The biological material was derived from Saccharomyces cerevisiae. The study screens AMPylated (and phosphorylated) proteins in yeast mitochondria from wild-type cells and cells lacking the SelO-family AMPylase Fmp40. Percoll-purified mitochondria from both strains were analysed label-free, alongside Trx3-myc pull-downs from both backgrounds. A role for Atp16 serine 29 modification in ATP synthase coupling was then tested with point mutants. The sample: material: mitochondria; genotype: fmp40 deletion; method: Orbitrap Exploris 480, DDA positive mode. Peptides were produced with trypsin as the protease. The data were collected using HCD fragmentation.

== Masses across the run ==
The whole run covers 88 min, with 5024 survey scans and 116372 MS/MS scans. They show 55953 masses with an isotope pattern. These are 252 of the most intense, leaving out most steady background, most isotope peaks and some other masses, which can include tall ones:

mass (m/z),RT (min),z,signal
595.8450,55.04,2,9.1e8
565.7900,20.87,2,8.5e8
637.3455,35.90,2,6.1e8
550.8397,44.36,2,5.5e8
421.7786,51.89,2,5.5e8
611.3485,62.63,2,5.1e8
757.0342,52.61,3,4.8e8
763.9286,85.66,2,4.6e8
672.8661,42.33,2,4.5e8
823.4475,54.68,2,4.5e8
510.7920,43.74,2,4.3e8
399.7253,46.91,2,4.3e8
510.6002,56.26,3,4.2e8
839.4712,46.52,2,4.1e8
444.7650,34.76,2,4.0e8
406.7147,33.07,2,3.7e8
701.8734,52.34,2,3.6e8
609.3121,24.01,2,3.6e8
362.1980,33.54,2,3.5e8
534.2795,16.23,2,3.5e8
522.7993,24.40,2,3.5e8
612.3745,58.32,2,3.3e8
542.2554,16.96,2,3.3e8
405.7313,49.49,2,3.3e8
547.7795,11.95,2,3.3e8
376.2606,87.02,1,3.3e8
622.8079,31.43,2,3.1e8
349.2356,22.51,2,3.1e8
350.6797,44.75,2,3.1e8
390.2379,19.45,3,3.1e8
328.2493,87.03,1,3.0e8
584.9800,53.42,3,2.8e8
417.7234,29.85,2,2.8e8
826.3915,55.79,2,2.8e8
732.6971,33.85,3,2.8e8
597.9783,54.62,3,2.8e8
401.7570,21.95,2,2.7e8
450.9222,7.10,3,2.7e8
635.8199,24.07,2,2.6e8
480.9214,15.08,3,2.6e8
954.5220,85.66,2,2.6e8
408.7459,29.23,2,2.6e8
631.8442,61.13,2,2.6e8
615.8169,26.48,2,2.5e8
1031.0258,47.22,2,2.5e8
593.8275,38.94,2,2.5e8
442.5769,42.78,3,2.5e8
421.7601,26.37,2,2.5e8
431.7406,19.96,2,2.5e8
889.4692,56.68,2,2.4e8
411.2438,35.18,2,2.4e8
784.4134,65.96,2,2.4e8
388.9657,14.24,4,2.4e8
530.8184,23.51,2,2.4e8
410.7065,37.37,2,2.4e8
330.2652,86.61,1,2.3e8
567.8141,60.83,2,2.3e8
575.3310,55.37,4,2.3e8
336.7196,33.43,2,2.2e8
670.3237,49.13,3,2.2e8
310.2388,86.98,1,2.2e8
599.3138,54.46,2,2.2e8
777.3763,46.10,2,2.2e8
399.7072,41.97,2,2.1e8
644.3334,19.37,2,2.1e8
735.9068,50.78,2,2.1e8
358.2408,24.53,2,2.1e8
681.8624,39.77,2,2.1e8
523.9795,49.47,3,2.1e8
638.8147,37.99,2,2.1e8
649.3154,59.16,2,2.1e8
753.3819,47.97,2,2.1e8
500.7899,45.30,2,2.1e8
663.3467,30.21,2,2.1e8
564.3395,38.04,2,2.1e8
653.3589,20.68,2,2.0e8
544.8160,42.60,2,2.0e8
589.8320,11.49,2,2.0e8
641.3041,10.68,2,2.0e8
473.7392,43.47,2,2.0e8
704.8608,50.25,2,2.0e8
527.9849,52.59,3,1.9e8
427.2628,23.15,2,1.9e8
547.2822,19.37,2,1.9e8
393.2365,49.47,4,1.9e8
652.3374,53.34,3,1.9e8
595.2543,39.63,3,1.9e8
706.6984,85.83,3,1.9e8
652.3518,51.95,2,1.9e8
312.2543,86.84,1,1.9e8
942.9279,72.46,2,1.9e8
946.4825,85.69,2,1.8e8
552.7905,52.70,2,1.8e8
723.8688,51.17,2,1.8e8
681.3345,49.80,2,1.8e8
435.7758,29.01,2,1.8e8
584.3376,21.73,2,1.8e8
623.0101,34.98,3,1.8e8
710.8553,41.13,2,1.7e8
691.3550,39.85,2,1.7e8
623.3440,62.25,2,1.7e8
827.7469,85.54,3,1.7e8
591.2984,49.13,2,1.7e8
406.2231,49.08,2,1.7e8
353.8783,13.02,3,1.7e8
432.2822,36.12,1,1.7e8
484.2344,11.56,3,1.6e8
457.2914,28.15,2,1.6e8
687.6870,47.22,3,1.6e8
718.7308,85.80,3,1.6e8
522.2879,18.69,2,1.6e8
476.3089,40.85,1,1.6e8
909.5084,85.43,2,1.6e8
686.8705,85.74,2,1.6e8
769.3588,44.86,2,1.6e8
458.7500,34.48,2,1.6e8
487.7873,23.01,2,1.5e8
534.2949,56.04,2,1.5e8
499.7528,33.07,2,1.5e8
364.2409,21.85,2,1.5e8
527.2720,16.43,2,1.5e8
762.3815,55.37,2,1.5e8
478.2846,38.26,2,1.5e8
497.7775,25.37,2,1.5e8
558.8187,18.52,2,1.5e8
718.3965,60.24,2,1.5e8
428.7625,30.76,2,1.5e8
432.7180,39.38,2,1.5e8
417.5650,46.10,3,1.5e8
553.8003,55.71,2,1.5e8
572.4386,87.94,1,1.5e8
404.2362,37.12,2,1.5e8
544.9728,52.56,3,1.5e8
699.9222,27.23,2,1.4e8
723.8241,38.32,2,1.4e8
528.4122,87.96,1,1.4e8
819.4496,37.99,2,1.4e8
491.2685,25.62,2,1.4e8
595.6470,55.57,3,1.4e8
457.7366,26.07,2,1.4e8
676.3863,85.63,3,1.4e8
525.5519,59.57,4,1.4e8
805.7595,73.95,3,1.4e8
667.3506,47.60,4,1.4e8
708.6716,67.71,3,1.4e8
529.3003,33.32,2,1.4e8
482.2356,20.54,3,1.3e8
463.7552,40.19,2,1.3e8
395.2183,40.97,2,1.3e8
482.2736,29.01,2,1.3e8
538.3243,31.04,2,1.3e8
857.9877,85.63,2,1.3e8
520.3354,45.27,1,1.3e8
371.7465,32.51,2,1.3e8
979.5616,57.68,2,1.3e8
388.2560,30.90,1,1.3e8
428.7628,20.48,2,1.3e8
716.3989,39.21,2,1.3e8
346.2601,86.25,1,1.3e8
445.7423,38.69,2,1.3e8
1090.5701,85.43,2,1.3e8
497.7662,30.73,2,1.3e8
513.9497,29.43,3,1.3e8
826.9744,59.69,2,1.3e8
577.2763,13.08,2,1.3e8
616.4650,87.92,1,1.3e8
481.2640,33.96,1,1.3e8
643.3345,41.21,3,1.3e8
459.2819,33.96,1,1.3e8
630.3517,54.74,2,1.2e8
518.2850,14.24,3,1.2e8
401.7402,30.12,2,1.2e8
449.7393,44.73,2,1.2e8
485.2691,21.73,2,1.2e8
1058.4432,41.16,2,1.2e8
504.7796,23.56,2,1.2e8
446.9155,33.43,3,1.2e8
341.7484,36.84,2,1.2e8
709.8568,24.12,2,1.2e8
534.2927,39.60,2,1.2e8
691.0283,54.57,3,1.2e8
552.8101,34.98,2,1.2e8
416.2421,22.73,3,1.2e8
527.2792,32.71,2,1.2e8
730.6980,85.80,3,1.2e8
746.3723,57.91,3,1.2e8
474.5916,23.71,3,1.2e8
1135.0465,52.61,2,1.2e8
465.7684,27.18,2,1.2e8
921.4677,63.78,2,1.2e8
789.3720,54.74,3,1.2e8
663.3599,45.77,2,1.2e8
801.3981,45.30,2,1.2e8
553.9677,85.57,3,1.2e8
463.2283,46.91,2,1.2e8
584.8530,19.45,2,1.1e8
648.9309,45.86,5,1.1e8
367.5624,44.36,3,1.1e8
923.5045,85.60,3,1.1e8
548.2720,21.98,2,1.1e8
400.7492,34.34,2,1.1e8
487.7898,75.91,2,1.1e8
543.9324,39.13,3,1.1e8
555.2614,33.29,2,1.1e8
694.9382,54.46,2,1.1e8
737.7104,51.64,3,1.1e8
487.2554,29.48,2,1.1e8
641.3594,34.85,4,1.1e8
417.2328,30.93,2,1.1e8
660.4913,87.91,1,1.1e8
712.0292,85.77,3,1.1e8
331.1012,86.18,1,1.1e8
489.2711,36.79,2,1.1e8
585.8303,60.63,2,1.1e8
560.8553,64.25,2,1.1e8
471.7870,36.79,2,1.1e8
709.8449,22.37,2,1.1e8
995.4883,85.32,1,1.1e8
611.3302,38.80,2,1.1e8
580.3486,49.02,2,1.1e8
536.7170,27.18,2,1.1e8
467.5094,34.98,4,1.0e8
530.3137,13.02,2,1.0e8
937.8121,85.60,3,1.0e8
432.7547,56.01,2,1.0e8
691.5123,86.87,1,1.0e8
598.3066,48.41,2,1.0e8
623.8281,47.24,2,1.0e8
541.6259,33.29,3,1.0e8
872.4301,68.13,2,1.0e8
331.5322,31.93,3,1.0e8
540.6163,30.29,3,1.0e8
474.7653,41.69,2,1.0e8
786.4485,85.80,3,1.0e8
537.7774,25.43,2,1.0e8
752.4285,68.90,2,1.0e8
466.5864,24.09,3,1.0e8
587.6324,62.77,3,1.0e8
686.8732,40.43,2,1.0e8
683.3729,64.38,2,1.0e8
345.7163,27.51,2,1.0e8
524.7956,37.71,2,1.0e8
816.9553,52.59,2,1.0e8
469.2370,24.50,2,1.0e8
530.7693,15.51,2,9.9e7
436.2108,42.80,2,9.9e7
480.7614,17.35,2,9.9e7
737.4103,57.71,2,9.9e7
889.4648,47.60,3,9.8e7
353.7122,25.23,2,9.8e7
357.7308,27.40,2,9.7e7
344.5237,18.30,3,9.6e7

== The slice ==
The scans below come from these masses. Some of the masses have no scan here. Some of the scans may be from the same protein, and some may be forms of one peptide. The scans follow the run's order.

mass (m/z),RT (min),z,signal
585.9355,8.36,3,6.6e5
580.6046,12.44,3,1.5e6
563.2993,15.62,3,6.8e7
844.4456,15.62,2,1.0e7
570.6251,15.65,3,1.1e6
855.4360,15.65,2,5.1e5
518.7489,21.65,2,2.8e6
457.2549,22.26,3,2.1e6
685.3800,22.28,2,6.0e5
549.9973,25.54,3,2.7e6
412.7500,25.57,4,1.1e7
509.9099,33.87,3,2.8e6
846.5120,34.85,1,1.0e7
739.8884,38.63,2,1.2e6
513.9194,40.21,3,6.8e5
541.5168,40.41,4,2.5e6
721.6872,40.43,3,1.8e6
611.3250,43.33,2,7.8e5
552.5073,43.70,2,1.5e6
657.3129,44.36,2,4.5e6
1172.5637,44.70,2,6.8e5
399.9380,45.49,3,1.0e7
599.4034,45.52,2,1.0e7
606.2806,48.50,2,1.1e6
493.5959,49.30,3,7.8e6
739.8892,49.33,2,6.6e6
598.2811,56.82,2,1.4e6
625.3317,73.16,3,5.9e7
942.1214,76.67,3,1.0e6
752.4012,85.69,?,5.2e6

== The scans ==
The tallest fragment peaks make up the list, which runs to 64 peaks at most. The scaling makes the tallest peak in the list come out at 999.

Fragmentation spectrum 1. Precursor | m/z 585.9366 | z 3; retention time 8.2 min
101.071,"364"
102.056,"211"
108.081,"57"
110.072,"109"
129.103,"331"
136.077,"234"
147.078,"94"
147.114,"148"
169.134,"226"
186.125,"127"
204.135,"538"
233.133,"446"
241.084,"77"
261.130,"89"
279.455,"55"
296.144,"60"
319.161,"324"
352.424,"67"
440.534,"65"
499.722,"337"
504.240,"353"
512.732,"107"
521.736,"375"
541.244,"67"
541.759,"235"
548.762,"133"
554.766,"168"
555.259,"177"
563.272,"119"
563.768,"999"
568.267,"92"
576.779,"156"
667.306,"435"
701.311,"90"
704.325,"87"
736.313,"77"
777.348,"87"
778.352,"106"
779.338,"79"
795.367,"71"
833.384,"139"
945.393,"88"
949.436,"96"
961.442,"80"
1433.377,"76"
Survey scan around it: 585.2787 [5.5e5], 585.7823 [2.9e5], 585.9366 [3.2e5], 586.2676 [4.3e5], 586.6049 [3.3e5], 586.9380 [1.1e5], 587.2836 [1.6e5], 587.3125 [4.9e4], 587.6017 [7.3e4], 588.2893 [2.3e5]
Matched peaks: imm. Q 101.07; imm. E 102.06; y1-H2O+ 129.10; imm. Y 136.08; y1+ 147.11; y2-H2O+ 186.13; y2+ 204.14; a2+ 233.13; b2+ 261.13; y3+ 319.16; y5+ 504.24; y6+ 667.31; b6+ 704.33; y7-NH3+ 778.35; y7+ 795.37; b7+ 833.38; b8+ 961.44
Peptide: M(+15.99)LGKEEEQQYGQN(+0.98)GK, confident
Protein: PUP1 protein homolog (YIL077C, P40508)

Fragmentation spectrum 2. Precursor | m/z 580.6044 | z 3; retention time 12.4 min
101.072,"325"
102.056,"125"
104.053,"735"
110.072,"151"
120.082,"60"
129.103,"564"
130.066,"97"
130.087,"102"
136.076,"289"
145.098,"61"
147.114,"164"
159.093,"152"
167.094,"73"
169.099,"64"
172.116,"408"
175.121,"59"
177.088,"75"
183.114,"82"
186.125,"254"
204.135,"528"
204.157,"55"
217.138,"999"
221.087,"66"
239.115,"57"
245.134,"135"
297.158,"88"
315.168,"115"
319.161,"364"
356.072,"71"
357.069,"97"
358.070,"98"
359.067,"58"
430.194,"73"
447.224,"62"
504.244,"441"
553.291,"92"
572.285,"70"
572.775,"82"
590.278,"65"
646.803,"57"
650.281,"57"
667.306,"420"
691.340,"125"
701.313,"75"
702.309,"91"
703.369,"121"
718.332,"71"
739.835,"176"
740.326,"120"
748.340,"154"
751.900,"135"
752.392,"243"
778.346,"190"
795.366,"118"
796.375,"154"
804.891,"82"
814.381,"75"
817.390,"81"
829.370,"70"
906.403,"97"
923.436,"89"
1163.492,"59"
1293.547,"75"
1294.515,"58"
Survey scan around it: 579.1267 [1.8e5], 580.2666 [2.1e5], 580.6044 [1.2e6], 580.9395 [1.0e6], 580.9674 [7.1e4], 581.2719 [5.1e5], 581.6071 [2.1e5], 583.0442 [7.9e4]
Relative to scan 1, this peptide measures about 16.00 Da lighter. Shared peaks include scan 1's y1+, y2+, y3+, y5+, y6+ and y7+. Shifted by that mass: scan 1's b2+ to 245.13, b7+ to 817.39.
Matched peaks: imm. Q 101.07; imm. E 102.06; imm. M 104.05; y1-H2O+ 129.10; y1-NH3+ 130.09; imm. Y 136.08; y1+ 147.11; y2-H2O+ 186.13; y2+ 204.14; a2+ 217.14; b2+ 245.13; GKE-H2O internal 297.16; GKE internal 315.17; y3+ 319.16; y4-NH3+ 430.19; y4+ 447.22; y5+ 504.24; y6-NH3+ 650.28; y6+ 667.31; b12-H2O++ 702.31; y13-NH3++ 739.84; y13++ 748.34; y7-NH3+ 778.35; y7+ 795.37; y14-NH3++ 796.38; y14++ 804.89; b7+ 817.39; y8-NH3+ 906.40; y8+ 923.44; y10-H2O+ 1163.49; y11-NH3+ 1293.55
Peptide: MLGKEEEQQYGQN(+0.98)GK, confident
Protein: PUP1 protein homolog (YIL077C, P40508)

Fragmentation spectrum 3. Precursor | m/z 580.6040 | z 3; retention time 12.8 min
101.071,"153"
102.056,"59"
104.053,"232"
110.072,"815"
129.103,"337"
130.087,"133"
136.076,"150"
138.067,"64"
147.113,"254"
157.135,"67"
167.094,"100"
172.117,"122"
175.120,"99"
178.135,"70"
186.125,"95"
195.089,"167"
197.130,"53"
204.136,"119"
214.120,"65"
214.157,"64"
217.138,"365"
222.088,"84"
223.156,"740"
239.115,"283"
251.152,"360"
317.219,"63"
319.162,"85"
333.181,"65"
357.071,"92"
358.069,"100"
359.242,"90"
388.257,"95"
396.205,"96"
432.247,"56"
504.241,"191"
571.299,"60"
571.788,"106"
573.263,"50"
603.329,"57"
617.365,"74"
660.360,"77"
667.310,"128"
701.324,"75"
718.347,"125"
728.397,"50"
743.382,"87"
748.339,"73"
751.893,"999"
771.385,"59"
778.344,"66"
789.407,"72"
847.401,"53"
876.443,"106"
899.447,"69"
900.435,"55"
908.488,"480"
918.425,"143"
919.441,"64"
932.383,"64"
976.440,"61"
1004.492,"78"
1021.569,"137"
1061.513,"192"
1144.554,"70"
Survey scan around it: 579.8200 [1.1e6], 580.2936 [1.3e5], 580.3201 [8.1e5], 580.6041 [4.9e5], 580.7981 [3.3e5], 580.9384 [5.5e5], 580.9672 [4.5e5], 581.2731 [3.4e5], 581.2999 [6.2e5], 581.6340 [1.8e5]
Same precursor as scan 2 and at about the same time. The peaks in common include scan 2's y1+, y2+, y3+, y5+, y6+ and y13++.
Matched peaks: imm. Q 101.07; imm. E 102.06; imm. M 104.05; y1-H2O+ 129.10; y1-NH3+ 130.09; imm. Y 136.08; y1+ 147.11; y2-H2O+ 186.13; y2+ 204.14; a2+ 217.14; y3+ 319.16; y5+ 504.24; y6+ 667.31; y13++ 748.34; y7-NH3+ 778.34
Peptide: MLGKEEEQQYGQN(+0.98)GK, probable
Protein: PUP1 protein homolog (YIL077C, P40508)

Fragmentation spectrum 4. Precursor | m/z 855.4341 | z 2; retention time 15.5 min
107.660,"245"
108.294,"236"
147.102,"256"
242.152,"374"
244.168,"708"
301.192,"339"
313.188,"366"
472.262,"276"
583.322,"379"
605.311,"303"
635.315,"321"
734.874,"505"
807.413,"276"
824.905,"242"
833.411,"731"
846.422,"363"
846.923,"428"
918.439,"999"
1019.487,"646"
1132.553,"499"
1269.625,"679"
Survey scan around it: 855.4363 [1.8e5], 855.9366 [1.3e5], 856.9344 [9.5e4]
Matched peaks: b2+ 242.15; y2+ 244.17; y3+ 301.19; b3+ 313.19; y6+ 583.32; y12++ 635.32; y14++ 734.87; p-H2O++ 846.42; p-NH3++ 846.92; y9+ 918.44; y10+ 1019.49; y11+ 1132.55; y12+ 1269.63
Peptide: LQAQHLTPSEPNAGPK plus a sodium ion in place of a proton (+21.982 Da), site not determined, probable
Protein: Succinate/fumarate mitochondrial transporter (SFC1, P33303)

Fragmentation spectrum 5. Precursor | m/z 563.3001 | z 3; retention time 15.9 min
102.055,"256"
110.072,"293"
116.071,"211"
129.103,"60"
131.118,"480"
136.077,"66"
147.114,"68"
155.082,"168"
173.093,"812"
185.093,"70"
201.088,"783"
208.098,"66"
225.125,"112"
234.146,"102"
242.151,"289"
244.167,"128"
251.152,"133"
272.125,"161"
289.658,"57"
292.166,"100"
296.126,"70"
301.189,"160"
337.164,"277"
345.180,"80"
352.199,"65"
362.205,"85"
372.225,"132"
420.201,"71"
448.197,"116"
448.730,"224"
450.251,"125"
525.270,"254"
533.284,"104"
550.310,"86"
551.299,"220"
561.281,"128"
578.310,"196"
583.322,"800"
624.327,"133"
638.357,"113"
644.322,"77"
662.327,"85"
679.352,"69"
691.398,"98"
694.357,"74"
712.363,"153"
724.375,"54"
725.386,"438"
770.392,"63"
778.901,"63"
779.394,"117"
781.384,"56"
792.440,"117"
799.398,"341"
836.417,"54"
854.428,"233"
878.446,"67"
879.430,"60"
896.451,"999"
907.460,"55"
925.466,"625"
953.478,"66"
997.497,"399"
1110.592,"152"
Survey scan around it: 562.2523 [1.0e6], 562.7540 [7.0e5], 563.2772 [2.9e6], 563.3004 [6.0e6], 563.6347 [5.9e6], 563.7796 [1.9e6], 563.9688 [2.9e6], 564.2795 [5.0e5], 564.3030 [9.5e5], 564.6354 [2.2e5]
Compared with scan 4, the neutral mass is about 21.98 Da lighter. Shared peaks include that scan's b2+, y2+, y3+ and y6+. Shifted by that mass, divided by the ion's charge: that scan's y9+ to 896.45, y10+ to 997.50, y11+ to 1110.59, y12++ to 624.33.
Matched peaks: imm. E 102.06; imm. H 110.07; y1-H2O+ 129.10; y1+ 147.11; GP internal 155.08; PS internal 185.09; b2-NH3+ 225.13; b2+ 242.15; y2+ 244.17; HL internal 251.15; b5++ 289.66; y6++ 292.17; y3+ 301.19; AQH internal 337.16; HLT internal 352.20; y4+ 372.23; y9++ 448.73; AQHL internal 450.25; a5+ 550.31; b5-NH3+ 561.28; b5+ 578.31; y6+ 583.32; y12++ 624.33; y13-H2O++ 679.35; b6+ 691.40; b13++ 694.36; y7+ 712.36; y15-H2O++ 778.90; y15-NH3++ 779.39; y8-H2O+ 781.38; b7+ 792.44; y8+ 799.40; y9-H2O+ 878.45; y9-NH3+ 879.43; y9+ 896.45; y10+ 997.50; y11+ 1110.59
Peptide: LQAQHLTPSEPNAGPK, confident
Protein: Succinate/fumarate mitochondrial transporter (SFC1, P33303)
Looks chimeric with: AEAESLYQSK/2 at m/z 563.27, with b2+ 201.09; y2+ 234.15; b3+ 272.13; y3+ 362.21; y4+ 525.27; y5+ 638.36; y6+ 725.39; y7+ 854.43; y8+ 925.47

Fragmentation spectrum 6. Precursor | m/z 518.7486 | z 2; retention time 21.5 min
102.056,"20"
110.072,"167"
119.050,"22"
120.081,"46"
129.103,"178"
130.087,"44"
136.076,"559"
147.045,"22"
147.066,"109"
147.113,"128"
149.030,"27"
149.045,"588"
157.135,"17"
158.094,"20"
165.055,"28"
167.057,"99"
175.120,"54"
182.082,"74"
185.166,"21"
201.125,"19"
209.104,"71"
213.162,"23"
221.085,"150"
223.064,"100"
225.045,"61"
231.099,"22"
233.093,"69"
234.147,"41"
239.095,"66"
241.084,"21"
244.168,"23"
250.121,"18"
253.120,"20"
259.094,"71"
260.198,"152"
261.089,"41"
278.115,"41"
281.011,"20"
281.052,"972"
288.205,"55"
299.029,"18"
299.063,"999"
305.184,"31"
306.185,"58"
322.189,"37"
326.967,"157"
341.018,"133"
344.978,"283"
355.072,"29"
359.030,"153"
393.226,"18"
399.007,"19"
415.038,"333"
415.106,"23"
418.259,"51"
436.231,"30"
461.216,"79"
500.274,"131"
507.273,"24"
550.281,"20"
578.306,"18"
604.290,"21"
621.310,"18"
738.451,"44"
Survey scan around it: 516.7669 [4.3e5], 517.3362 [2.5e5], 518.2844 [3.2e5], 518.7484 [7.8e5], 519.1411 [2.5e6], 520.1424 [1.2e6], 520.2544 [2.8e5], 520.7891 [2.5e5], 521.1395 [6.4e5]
Matched peaks: imm. H 110.07; imm. Y 136.08; y1+ 182.08; a2+ 250.12; y2+ 253.12; b2-NH3+ 261.09; b2+ 278.12; y4+ 461.22
Peptide: YNNAIHAAY, possible
Protein: Succinate/fumarate mitochondrial transporter (SFC1, P33303), if the peptide is right

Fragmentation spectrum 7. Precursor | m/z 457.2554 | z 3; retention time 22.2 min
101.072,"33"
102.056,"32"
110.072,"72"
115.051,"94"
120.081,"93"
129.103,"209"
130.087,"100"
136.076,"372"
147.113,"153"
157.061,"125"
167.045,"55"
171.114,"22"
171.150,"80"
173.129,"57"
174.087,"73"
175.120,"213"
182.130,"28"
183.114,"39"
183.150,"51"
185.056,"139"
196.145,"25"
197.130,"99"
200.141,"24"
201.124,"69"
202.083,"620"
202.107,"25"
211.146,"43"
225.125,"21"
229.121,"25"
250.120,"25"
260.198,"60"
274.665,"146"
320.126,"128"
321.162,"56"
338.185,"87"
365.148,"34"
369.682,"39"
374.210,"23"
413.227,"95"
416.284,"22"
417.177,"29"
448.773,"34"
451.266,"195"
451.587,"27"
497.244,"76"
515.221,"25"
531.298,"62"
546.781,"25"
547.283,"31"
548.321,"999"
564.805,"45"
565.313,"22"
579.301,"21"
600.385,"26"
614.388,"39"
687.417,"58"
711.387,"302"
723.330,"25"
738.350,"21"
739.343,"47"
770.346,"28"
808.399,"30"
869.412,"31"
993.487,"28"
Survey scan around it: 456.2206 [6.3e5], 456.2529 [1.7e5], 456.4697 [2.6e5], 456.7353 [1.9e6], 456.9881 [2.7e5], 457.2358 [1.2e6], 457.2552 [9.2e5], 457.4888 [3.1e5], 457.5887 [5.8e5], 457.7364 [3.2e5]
Matched peaks: a1+ 101.07; imm. E 102.06; y1-H2O+ 129.10; y1-NH3+ 130.09; y1+ 147.11; b2-NH3+ 225.13; y2+ 260.20; b3-H2O+ 338.19; b6-H2O++ 369.68; y4+ 416.28; b9-H2O++ 497.24; b10-H2O++ 546.78; b10-H2O++ M+1 547.28; y10++ 564.81; y6+ 614.39; b6-H2O+ 738.35; b6-NH3+ 739.34
Peptide: QLNERDPTGVLK, probable
Protein: PUP1 protein homolog (YIL077C, P40508)

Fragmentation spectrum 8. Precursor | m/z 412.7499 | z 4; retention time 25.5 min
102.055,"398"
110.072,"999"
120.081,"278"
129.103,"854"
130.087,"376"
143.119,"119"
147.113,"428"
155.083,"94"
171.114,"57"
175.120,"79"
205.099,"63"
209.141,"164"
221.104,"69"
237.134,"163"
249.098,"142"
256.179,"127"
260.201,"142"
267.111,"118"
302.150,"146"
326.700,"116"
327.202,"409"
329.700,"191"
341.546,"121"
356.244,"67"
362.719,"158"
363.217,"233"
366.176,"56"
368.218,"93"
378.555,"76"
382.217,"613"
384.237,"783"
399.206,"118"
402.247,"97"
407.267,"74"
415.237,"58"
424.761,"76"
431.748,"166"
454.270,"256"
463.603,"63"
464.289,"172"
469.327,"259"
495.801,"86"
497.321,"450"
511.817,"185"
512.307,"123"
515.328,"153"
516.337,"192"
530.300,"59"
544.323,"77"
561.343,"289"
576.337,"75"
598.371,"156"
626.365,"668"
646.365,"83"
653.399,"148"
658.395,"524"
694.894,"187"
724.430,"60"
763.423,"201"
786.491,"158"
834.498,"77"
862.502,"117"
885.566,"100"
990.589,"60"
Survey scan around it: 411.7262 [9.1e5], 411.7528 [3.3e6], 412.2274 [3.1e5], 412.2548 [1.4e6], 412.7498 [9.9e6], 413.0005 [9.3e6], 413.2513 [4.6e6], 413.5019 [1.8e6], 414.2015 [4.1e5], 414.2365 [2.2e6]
Matched peaks: imm. E 102.06; imm. H 110.07; imm. F 120.08; y1-H2O+ 129.10; y1-NH3+ 130.09; VA-CO internal 143.12; y1+ 147.11; PG internal 155.08; VA internal 171.11; GF internal 205.10; HV-CO internal 209.14; HV internal 237.13; EH-H2O internal 249.10; b2+ 256.18; y2+ 260.20; EH internal 267.11; PGF internal 302.15; y6++ 329.70; y9+++ 341.55; a4+ 356.24; b10+++ 363.22; EHV internal 366.18; b7++ 382.22; b4+ 384.24; PPGF internal 399.21; y3+ 407.27; PGFI internal 415.24; b8++ 431.75; b13+++ 463.60; y4+ 464.29; a5+ 469.33; b9++ 495.80; b5+ 497.32; y9++ 511.82; b10++ 544.32; y5+ 561.34; y10++ 576.34; a6+ 598.37; b6+ 626.37; y6+ 658.40; b13++ 694.89; b7+ 763.42; y7+ 786.49; a8+ 834.50; b8+ 862.50; y8+ 885.57; b9+ 990.59
Peptide: RVAGIEHVKPPGFIK, confident
Protein: Succinate/fumarate mitochondrial transporter (SFC1, P33303)

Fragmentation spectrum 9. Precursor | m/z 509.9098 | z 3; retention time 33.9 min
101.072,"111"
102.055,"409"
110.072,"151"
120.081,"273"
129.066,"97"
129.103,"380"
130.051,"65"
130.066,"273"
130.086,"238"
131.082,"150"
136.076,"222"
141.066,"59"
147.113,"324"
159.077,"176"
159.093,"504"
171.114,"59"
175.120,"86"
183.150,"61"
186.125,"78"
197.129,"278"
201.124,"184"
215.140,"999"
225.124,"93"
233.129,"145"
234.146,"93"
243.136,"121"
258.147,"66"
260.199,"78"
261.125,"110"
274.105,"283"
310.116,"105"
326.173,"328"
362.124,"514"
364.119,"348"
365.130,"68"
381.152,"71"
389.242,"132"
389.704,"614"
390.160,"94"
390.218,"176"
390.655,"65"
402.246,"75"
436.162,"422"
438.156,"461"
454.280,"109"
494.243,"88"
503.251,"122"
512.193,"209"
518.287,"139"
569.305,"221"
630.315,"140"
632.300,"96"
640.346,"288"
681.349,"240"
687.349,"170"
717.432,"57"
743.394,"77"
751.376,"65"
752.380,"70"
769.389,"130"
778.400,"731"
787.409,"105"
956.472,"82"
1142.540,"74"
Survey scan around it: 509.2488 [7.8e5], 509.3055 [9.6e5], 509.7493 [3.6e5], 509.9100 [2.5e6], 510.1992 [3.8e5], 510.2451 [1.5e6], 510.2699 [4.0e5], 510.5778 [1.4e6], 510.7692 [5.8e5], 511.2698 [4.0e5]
Matched peaks: none
Peptide: no peptide assigned

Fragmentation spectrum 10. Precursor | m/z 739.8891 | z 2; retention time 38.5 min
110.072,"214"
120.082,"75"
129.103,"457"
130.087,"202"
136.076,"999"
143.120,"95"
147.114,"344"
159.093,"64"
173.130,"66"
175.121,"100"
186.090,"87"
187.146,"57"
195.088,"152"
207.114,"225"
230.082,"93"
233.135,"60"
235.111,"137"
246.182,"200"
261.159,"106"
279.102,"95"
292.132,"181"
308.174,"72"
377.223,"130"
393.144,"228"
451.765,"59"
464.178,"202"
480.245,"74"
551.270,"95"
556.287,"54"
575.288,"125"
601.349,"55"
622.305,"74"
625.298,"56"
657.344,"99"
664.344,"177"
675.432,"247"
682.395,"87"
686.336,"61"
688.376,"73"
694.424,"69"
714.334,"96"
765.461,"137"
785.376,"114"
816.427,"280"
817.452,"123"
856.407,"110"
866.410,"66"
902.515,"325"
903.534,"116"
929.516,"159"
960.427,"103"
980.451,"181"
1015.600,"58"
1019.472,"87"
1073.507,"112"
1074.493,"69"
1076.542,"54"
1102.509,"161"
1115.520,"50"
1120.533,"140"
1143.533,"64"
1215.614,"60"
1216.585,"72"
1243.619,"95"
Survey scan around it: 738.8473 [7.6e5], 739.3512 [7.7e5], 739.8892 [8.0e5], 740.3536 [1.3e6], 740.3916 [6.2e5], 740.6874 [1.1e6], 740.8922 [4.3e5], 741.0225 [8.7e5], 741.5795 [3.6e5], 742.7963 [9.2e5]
Matched peaks: imm. H 110.07; y1-H2O+ 129.10; y1-NH3+ 130.09; imm. Y 136.08; y1+ 147.11; NA internal 186.09; AY-CO internal 207.11; N(+0.98)N internal 230.08; AY internal 235.11; y2+ 246.18; b2+ 279.10; b3+ 393.14; y8++ 451.77; b4+ 464.18; a6+ 686.34; y6+ 694.42; b6+ 714.33; y7+ 765.46; b7+ 785.38; b8+ 856.41; y8+ 902.52; y9+ 1015.60; b9+ 1019.47; b10-H2O+ 1102.51; b10+ 1120.53; b11-H2O+ 1215.61; b11-NH3+ 1216.59
Peptide: YN(+0.98)NAIHAAYTIVK, probable
Protein: Succinate/fumarate mitochondrial transporter (SFC1, P33303)

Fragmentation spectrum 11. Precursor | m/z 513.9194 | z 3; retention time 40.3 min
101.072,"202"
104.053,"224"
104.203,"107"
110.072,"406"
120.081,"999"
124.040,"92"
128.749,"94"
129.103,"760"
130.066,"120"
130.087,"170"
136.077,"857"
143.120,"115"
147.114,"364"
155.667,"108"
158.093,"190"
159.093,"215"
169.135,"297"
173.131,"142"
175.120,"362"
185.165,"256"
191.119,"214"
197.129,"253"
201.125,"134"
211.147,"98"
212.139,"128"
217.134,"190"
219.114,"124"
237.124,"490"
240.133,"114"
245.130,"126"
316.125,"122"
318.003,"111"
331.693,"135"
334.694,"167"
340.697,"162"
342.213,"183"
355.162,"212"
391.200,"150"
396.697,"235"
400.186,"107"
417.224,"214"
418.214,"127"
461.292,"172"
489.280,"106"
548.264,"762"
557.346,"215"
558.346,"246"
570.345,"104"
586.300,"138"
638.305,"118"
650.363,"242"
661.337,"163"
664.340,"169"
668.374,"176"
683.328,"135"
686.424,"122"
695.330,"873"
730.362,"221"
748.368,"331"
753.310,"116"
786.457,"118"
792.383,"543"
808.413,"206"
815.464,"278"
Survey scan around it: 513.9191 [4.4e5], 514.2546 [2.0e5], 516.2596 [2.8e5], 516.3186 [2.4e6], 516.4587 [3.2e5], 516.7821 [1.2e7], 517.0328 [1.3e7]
Matched peaks: imm. Q 101.07; imm. M 104.05; imm. F 120.08; y1-NH3+ 158.09; y1+ 175.12; b4+ 342.21; y6++ 396.70; y3-NH3+ 400.19; y3+ 417.22; a5+ 461.29; b5+ 489.28; y4+ 548.26; b6-H2O+ 586.30; b7+ 661.34; b13++ 683.33; y5+ 695.33; b8-H2O+ 730.36; b8+ 748.37; y6+ 792.38
Peptide: KGGVFN(+0.98)GSPFMNQR, probable
Protein: PUP1 protein homolog (YIL077C, P40508)

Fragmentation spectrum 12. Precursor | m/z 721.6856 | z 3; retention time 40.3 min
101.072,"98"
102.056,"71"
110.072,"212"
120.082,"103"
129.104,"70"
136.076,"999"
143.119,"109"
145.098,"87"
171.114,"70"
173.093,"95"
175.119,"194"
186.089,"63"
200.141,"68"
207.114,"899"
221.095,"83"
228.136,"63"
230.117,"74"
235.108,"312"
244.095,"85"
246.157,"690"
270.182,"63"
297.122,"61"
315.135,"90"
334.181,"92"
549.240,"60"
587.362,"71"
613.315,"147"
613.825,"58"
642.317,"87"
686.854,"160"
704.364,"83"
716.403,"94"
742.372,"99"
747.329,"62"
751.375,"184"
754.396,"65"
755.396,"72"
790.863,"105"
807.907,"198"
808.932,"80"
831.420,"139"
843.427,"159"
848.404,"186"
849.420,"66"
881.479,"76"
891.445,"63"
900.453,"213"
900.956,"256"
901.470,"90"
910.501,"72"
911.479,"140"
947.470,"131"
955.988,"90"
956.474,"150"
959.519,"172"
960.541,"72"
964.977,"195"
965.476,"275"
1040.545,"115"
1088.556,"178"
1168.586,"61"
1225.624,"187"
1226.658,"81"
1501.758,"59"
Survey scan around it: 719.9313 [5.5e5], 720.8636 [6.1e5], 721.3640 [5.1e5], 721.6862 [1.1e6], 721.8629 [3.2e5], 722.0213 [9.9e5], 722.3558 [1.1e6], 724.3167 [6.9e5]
Matched peaks: imm. E 102.06; imm. H 110.07; imm. F 120.08; imm. Y 136.08; y1+ 175.12; NA internal 186.09; a2+ 207.11; b2+ 235.11; EN internal 244.10; y2+ 246.16; b5+ 549.24; y5+ 587.36; y10++ 613.32; y11++ 686.85; y6+ 716.40; y12-H2O++ 742.37; y12++ 751.38; y13++ 807.91; y7+ 831.42; y14++ 843.43; y15-H2O++ 891.45; y15++ 900.45; y15++ M+1 900.96; y16-NH3++ 956.47; y8+ 959.52; y16++ 964.98; y16++ M+1 965.48; y9+ 1088.56; y10+ 1225.62; y12+ 1501.76
Peptide: AYENAIEFHEKDELLDAR, confident
Protein: PUP1 protein homolog (YIL077C, P40508)

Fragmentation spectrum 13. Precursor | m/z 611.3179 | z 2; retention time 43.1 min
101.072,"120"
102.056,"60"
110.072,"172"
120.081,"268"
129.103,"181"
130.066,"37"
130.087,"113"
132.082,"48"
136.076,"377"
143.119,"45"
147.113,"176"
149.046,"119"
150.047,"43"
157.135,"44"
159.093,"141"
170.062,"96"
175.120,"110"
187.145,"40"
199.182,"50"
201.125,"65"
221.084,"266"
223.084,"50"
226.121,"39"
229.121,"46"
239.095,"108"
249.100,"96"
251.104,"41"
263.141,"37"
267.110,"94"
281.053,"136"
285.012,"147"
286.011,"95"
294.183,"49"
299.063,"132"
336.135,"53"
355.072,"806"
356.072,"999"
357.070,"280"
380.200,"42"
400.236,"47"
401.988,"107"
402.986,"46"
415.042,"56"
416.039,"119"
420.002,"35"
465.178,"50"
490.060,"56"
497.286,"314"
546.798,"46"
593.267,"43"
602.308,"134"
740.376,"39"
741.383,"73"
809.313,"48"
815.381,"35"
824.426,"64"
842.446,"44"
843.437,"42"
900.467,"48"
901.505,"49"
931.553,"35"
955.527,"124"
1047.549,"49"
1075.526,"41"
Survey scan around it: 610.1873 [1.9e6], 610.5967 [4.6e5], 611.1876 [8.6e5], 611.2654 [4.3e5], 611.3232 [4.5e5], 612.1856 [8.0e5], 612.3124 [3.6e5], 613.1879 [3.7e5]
Matched peaks: a1+ 102.06; imm. H 110.07; imm. F 120.08; y1-H2O+ 129.10; y1-NH3+ 130.09; y1+ 147.11; b2-H2O+ 249.10; b2+ 267.11; y2+ 294.18; b3+ 380.20; y9++ 546.80; p-H2O++ 602.31; b7+ 815.38; y7-H2O+ 824.43; y7+ 842.45; y8+ 955.53; b9+ 1075.53
Peptide: EHLENLGIFK with a sodium ion in place of a proton (+21.982 Da) (unlocalised), probable
Protein: Succinate/fumarate mitochondrial transporter (SFC1, P33303)

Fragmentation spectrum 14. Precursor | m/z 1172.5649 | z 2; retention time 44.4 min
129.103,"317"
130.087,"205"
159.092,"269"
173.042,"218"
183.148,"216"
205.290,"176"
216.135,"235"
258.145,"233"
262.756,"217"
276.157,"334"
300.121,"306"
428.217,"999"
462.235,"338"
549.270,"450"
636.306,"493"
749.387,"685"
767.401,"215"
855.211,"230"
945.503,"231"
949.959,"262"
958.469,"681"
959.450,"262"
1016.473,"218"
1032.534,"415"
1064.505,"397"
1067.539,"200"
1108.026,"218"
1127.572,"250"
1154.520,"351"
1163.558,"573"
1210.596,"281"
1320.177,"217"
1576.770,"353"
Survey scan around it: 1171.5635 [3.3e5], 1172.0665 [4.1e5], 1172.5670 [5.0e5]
Matched peaks: y1-H2O+ 129.10; y1-NH3+ 130.09; imm. W 159.09; b2+ 216.14; y2-H2O+ 258.15; y2+ 276.16; SPD internal 300.12; b4+ 428.22; y3+ 462.24; y4+ 549.27; y5+ 636.31; y6+ 749.39; b7+ 767.40; y8+ 945.50; y17-NH3++ 949.96; y17++ 958.47; y9+ 1032.53; y19++ 1064.51; y20++ 1108.03; p-NH3++ 1163.56
Peptide: KSPDPIEGEQN(+0.98)DSPVLSSWEK via the M+1 peak, possible or KSPDPIEGEQNDSPVLSSWEK via the M+2 peak, unlikely or KSPDPIEGEQ(+0.98)NDSPVLSSWEK via the M+1 peak, unlikely
A deamidated peptide is hard to tell from a heavier isotope of the unmodified one.
Protein: PUP1 protein homolog (YIL077C, P40508)

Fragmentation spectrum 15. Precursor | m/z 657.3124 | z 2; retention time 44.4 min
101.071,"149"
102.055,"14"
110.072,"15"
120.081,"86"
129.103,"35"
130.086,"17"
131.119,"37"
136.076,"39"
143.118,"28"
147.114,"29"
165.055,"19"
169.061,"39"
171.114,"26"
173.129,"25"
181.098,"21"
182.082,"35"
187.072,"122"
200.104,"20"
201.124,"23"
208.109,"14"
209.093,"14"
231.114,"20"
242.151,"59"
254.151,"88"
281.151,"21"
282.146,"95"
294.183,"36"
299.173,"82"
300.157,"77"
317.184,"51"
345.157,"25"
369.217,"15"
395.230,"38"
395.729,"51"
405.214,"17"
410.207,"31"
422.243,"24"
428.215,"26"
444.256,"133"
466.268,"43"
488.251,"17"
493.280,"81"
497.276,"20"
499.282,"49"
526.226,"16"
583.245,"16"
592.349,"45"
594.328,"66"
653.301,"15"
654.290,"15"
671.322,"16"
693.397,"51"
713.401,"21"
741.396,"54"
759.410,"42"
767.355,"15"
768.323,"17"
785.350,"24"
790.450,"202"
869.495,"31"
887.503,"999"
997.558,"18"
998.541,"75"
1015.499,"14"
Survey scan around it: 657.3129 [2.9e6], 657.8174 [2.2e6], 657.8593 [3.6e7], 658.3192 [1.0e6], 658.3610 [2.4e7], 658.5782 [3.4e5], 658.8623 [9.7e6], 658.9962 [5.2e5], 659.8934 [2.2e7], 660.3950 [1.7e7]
Matched peaks: a1+ 101.07; imm. F 120.08; imm. Y 136.08; y1+ 182.08; b2+ 200.10; y2+ 281.15; b5-NH3+ 526.23; b6-NH3+ 583.25; b7-H2O+ 653.30; b7-NH3+ 654.29; b7+ 671.32; b8-H2O+ 767.36; b8-NH3+ 768.32; b8+ 785.35
Peptide: QATNQGANFTVY, probable
Protein: Succinate/fumarate mitochondrial transporter (SFC1, P33303)

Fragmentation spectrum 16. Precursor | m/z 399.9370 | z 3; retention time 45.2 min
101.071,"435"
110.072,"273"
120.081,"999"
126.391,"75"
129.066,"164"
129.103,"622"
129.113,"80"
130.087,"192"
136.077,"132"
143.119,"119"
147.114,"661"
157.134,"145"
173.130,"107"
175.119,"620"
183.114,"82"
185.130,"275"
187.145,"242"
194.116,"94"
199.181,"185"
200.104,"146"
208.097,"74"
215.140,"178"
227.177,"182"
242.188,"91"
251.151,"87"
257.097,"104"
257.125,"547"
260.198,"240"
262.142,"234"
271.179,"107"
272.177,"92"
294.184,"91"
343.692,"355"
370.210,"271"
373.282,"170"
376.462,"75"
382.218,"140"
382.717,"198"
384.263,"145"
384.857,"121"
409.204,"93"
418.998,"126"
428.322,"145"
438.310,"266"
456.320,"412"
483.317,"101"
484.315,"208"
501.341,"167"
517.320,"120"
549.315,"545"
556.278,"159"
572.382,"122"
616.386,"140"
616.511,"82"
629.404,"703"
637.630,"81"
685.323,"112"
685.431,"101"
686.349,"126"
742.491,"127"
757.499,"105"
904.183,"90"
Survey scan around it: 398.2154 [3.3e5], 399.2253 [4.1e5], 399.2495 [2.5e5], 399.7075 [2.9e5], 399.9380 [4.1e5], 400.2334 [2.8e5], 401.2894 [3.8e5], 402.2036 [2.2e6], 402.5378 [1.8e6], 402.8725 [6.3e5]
Matched peaks: imm. Q 101.07; y1-H2O+ 129.10; y1-NH3+ 130.09; y1+ 147.11; y3++ 187.15; b2+ 242.19; GAQ internal 257.13; y2+ 260.20; IGAQ internal 370.21; y3+ 373.28; a4+ 428.32; b4-H2O+ 438.31; b4+ 456.32; y4-NH3+ 484.32; y4+ 501.34; y5+ 572.38; y6+ 629.40; y7+ 742.49
Peptide: KIITIGAQLLK, confident
Protein: Succinate/fumarate mitochondrial transporter (SFC1, P33303)

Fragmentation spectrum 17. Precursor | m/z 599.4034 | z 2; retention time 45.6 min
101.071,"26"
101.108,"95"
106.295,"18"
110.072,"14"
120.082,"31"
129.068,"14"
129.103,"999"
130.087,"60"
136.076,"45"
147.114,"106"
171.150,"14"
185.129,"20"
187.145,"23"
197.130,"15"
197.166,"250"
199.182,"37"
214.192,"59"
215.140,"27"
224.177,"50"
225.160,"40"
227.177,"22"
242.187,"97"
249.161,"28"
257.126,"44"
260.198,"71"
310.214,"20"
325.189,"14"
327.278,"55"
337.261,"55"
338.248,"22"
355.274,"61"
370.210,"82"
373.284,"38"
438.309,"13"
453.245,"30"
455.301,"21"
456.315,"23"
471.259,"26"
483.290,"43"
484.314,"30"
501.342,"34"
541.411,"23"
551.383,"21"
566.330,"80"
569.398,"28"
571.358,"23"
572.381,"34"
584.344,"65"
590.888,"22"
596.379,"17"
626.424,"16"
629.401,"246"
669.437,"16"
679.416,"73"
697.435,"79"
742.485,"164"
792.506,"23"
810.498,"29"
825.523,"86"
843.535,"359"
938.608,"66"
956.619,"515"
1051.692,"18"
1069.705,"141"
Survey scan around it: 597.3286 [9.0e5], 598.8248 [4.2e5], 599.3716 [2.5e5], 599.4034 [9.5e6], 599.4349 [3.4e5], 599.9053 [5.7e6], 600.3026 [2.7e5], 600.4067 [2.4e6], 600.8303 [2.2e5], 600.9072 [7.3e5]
The same neutral mass as scan 16, in a different charge state and at about the same time. The peaks in common include that scan's b2+, y1+, y2+, y3+, y4+, y5+, y6+ and y7+.
Matched peaks: imm. Q 101.07; a1+ 101.11; GA internal 129.07; y1-H2O+ 129.10; y1-NH3+ 130.09; y1+ 147.11; IT-CO internal 187.15; IT-H2O internal 197.13; II-CO internal 199.18; a2+ 214.19; IT internal 215.14; b2-H2O+ 224.18; b2-NH3+ 225.16; II internal 227.18; b2+ 242.19; GAQ internal 257.13; y2+ 260.20; a3+ 327.28; b3-H2O+ 337.26; b3-NH3+ 338.25; b3+ 355.27; IGAQ internal 370.21; y3+ 373.28; b4-H2O+ 438.31; y4-NH3+ 484.31; y4+ 501.34; y5+ 572.38; p-NH3++ 590.89; b6+ 626.42; y6+ 629.40; y7+ 742.49; b8+ 825.52; y8+ 843.54; b9+ 938.61; y9+ 956.62; b10+ 1051.69; y10+ 1069.71
Peptide: KIITIGAQLLK, confident
Protein: Succinate/fumarate mitochondrial transporter (SFC1, P33303)

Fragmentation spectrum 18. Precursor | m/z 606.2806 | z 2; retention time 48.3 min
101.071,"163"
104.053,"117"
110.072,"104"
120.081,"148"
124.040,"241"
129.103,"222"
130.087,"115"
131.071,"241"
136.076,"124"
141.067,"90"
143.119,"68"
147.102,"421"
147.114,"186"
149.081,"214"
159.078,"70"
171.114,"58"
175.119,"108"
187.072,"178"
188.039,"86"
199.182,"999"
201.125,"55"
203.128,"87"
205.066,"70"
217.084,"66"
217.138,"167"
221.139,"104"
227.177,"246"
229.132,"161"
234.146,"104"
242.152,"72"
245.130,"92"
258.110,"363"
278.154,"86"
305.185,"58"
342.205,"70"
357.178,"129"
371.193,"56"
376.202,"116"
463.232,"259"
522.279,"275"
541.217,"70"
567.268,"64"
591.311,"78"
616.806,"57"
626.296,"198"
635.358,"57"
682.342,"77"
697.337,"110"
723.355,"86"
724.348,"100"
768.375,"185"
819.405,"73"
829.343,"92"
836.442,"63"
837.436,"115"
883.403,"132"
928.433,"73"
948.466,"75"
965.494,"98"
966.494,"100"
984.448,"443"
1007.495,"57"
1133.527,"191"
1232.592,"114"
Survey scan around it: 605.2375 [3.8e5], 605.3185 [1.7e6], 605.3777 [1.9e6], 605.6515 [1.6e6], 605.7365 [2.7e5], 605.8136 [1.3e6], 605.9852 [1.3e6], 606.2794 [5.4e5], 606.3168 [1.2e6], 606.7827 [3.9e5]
Matched peaks: imm. M 104.05; imm. F 120.08; y1-H2O+ 129.10; y1-NH3+ 130.09; b2-CH4SO+ 141.07; y1+ 147.11; b2+ 205.07; y2+ 278.15; y4+ 522.28; y5+ 635.36; y8+ 1007.50
Peptide: GM(+15.99)ENELPFMK, probable
Protein: PUP1 protein homolog (YIL077C, P40508)

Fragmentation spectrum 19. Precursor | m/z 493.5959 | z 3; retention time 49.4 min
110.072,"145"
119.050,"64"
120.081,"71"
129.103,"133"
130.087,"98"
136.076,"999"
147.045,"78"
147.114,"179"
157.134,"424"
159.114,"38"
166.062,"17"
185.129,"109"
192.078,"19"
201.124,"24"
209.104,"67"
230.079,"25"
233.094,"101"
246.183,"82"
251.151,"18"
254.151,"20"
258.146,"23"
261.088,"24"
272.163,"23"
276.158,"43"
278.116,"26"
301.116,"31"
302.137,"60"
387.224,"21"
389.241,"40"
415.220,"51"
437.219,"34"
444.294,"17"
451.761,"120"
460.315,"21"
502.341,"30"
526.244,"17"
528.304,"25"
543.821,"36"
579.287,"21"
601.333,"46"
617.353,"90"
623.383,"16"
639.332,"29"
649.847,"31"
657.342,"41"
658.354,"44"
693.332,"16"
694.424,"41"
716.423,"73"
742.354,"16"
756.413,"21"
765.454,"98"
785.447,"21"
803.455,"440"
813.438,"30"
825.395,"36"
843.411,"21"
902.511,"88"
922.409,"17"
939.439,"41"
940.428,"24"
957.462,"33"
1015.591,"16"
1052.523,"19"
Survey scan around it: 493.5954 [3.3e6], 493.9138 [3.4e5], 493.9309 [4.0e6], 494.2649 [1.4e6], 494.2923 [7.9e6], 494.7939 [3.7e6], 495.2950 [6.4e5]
Same neutral mass as scan 10, at another charge, but 11 min later. A modification may sit on another residue here, which would move the fragments between the two sites. The peaks in common include scan 10's y1+, y2+, y6+, y7+, y8+, y8++ and y9+.
Matched peaks: imm. H 110.07; y1-H2O+ 129.10; y1-NH3+ 130.09; imm. Y 136.08; y1+ 147.11; AI-CO internal 157.13; AI internal 185.13; HA internal 209.10; NN(+0.98) internal 230.08; y2+ 246.18; IH internal 251.15; b2-NH3+ 261.09; b2+ 278.12; NN(+0.98)A internal 301.12; N(+0.98)AIH internal 437.22; y8++ 451.76; y4+ 460.32; y10++ 543.82; y11++ 601.33; y5+ 623.38; y12-NH3++ 649.85; y12++ 658.35; y6+ 694.42; y7+ 765.45; y8+ 902.51; y9+ 1015.59
Peptide: YNN(+0.98)AIHAAYTIVK, confident
Protein: Succinate/fumarate mitochondrial transporter (SFC1, P33303)

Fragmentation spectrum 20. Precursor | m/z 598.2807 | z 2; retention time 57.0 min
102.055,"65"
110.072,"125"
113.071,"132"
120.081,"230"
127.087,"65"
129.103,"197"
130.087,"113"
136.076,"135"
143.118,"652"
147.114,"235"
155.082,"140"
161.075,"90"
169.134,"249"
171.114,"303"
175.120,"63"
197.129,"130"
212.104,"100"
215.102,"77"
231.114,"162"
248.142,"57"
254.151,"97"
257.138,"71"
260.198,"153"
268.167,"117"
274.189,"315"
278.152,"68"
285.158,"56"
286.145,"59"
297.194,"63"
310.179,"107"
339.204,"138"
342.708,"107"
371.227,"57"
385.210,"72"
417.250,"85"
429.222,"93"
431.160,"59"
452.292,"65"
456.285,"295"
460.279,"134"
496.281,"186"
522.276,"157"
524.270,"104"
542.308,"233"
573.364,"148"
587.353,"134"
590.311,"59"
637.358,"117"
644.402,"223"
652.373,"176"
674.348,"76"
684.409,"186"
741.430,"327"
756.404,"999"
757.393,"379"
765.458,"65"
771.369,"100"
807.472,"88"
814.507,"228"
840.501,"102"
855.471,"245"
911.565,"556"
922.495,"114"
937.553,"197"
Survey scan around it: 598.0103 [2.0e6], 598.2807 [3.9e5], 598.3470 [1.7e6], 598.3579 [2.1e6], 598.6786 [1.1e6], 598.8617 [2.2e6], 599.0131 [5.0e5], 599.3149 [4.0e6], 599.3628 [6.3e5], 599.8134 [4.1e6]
Relative to scan 18, the neutral mass is about 16.00 Da lighter. Shared peaks include scan 18's y1+, y2+ and y4+.
Matched peaks: imm. E 102.06; imm. F 120.08; y1-H2O+ 129.10; y1-NH3+ 130.09; y1+ 147.11; a2+ 161.08; y2+ 278.15; y4+ 522.28
Peptide: GMENELPFMK, probable
Protein: PUP1 protein homolog (YIL077C, P40508)

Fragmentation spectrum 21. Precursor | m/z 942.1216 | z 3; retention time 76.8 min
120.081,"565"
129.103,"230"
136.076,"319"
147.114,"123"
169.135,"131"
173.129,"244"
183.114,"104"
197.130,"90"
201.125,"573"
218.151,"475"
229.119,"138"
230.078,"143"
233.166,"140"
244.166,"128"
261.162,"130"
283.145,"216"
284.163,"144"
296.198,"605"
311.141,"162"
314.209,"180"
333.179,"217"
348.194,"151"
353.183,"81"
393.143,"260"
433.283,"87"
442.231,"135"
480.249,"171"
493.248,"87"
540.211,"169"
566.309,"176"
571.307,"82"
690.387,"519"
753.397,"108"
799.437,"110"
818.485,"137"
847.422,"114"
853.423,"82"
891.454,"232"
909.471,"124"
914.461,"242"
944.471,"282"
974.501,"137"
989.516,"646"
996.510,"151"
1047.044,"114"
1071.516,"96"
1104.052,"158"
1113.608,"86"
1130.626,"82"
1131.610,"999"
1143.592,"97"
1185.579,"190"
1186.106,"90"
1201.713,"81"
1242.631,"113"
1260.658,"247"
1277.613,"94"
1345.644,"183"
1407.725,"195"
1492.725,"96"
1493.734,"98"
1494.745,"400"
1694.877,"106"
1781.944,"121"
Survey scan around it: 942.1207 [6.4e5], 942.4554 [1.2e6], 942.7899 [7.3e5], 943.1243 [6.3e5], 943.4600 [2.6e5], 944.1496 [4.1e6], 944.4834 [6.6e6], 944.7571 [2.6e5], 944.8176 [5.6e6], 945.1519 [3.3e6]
Matched peaks: none
Peptide: none found

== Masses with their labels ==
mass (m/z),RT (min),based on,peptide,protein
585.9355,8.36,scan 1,M(+15.99)LGKEEEQQYGQN(+0.98)GK,YIL077C
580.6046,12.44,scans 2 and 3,MLGKEEEQQYGQN(+0.98)GK,YIL077C
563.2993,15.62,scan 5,LQAQHLTPSEPNAGPK,SFC1
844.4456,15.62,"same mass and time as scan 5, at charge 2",LQAQHLTPSEPNAGPK,SFC1
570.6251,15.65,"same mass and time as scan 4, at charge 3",LQAQHLTPSEPNAGPK with a sodium ion in place of a proton (+21.982 Da) (unlocalised),SFC1
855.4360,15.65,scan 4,LQAQHLTPSEPNAGPK with a sodium ion in place of a proton (+21.982 Da); the site is not settled,SFC1
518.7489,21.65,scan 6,YNNAIHAAY (only a guess),"SFC1, if the peptide is right"
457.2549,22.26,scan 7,QLNERDPTGVLK,YIL077C
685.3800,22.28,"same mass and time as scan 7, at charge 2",QLNERDPTGVLK,YIL077C
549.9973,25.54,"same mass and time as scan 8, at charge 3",RVAGIEHVKPPGFIK,SFC1
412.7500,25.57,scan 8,RVAGIEHVKPPGFIK,SFC1
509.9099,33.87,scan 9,unknown,-
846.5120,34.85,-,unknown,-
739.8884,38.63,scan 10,YN(+0.98)NAIHAAYTIVK,SFC1
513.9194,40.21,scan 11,KGGVFN(+0.98)GSPFMNQR,YIL077C
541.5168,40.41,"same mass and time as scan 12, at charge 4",AYENAIEFHEKDELLDAR,YIL077C
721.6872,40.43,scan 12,AYENAIEFHEKDELLDAR,YIL077C
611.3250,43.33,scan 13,"EHLENLGIFK, carrying a sodium ion in place of a proton (+21.982 Da) at an undetermined site",SFC1
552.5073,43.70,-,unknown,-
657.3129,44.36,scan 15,QATNQGANFTVY,SFC1
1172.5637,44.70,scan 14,KSPDPIEGEQN(+0.98)DSPVLSSWEK via the M+1 peak (uncertain),YIL077C
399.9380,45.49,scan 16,KIITIGAQLLK,SFC1
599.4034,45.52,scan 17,KIITIGAQLLK,SFC1
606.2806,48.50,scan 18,GM(+15.99)ENELPFMK,YIL077C
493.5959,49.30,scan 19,YNN(+0.98)AIHAAYTIVK,SFC1
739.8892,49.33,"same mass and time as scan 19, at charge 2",YNN(+0.98)AIHAAYTIVK,SFC1
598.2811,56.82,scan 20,GMENELPFMK,YIL077C
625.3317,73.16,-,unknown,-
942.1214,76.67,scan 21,unknown,-
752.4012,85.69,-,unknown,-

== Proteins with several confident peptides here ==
- Scans 1, 2, 3, 7, 11, 12, 14, 18 and 20: 6 peptides of PUP1 protein homolog (YIL077C, P40508). These scans cover residues 1-25, 32-49, 122-133, 204-217 and 229-249 of its 320 residues.
- Scans 4, 5, 8, 10, 13, 15, 16, 17 and 19: 6 peptides of Succinate/fumarate mitochondrial transporter (SFC1, P33303). These scans cover residues 43-57, 139-167, 185-196, 258-268 and 302-311 of its 322 residues. Scan 6 may belong here too.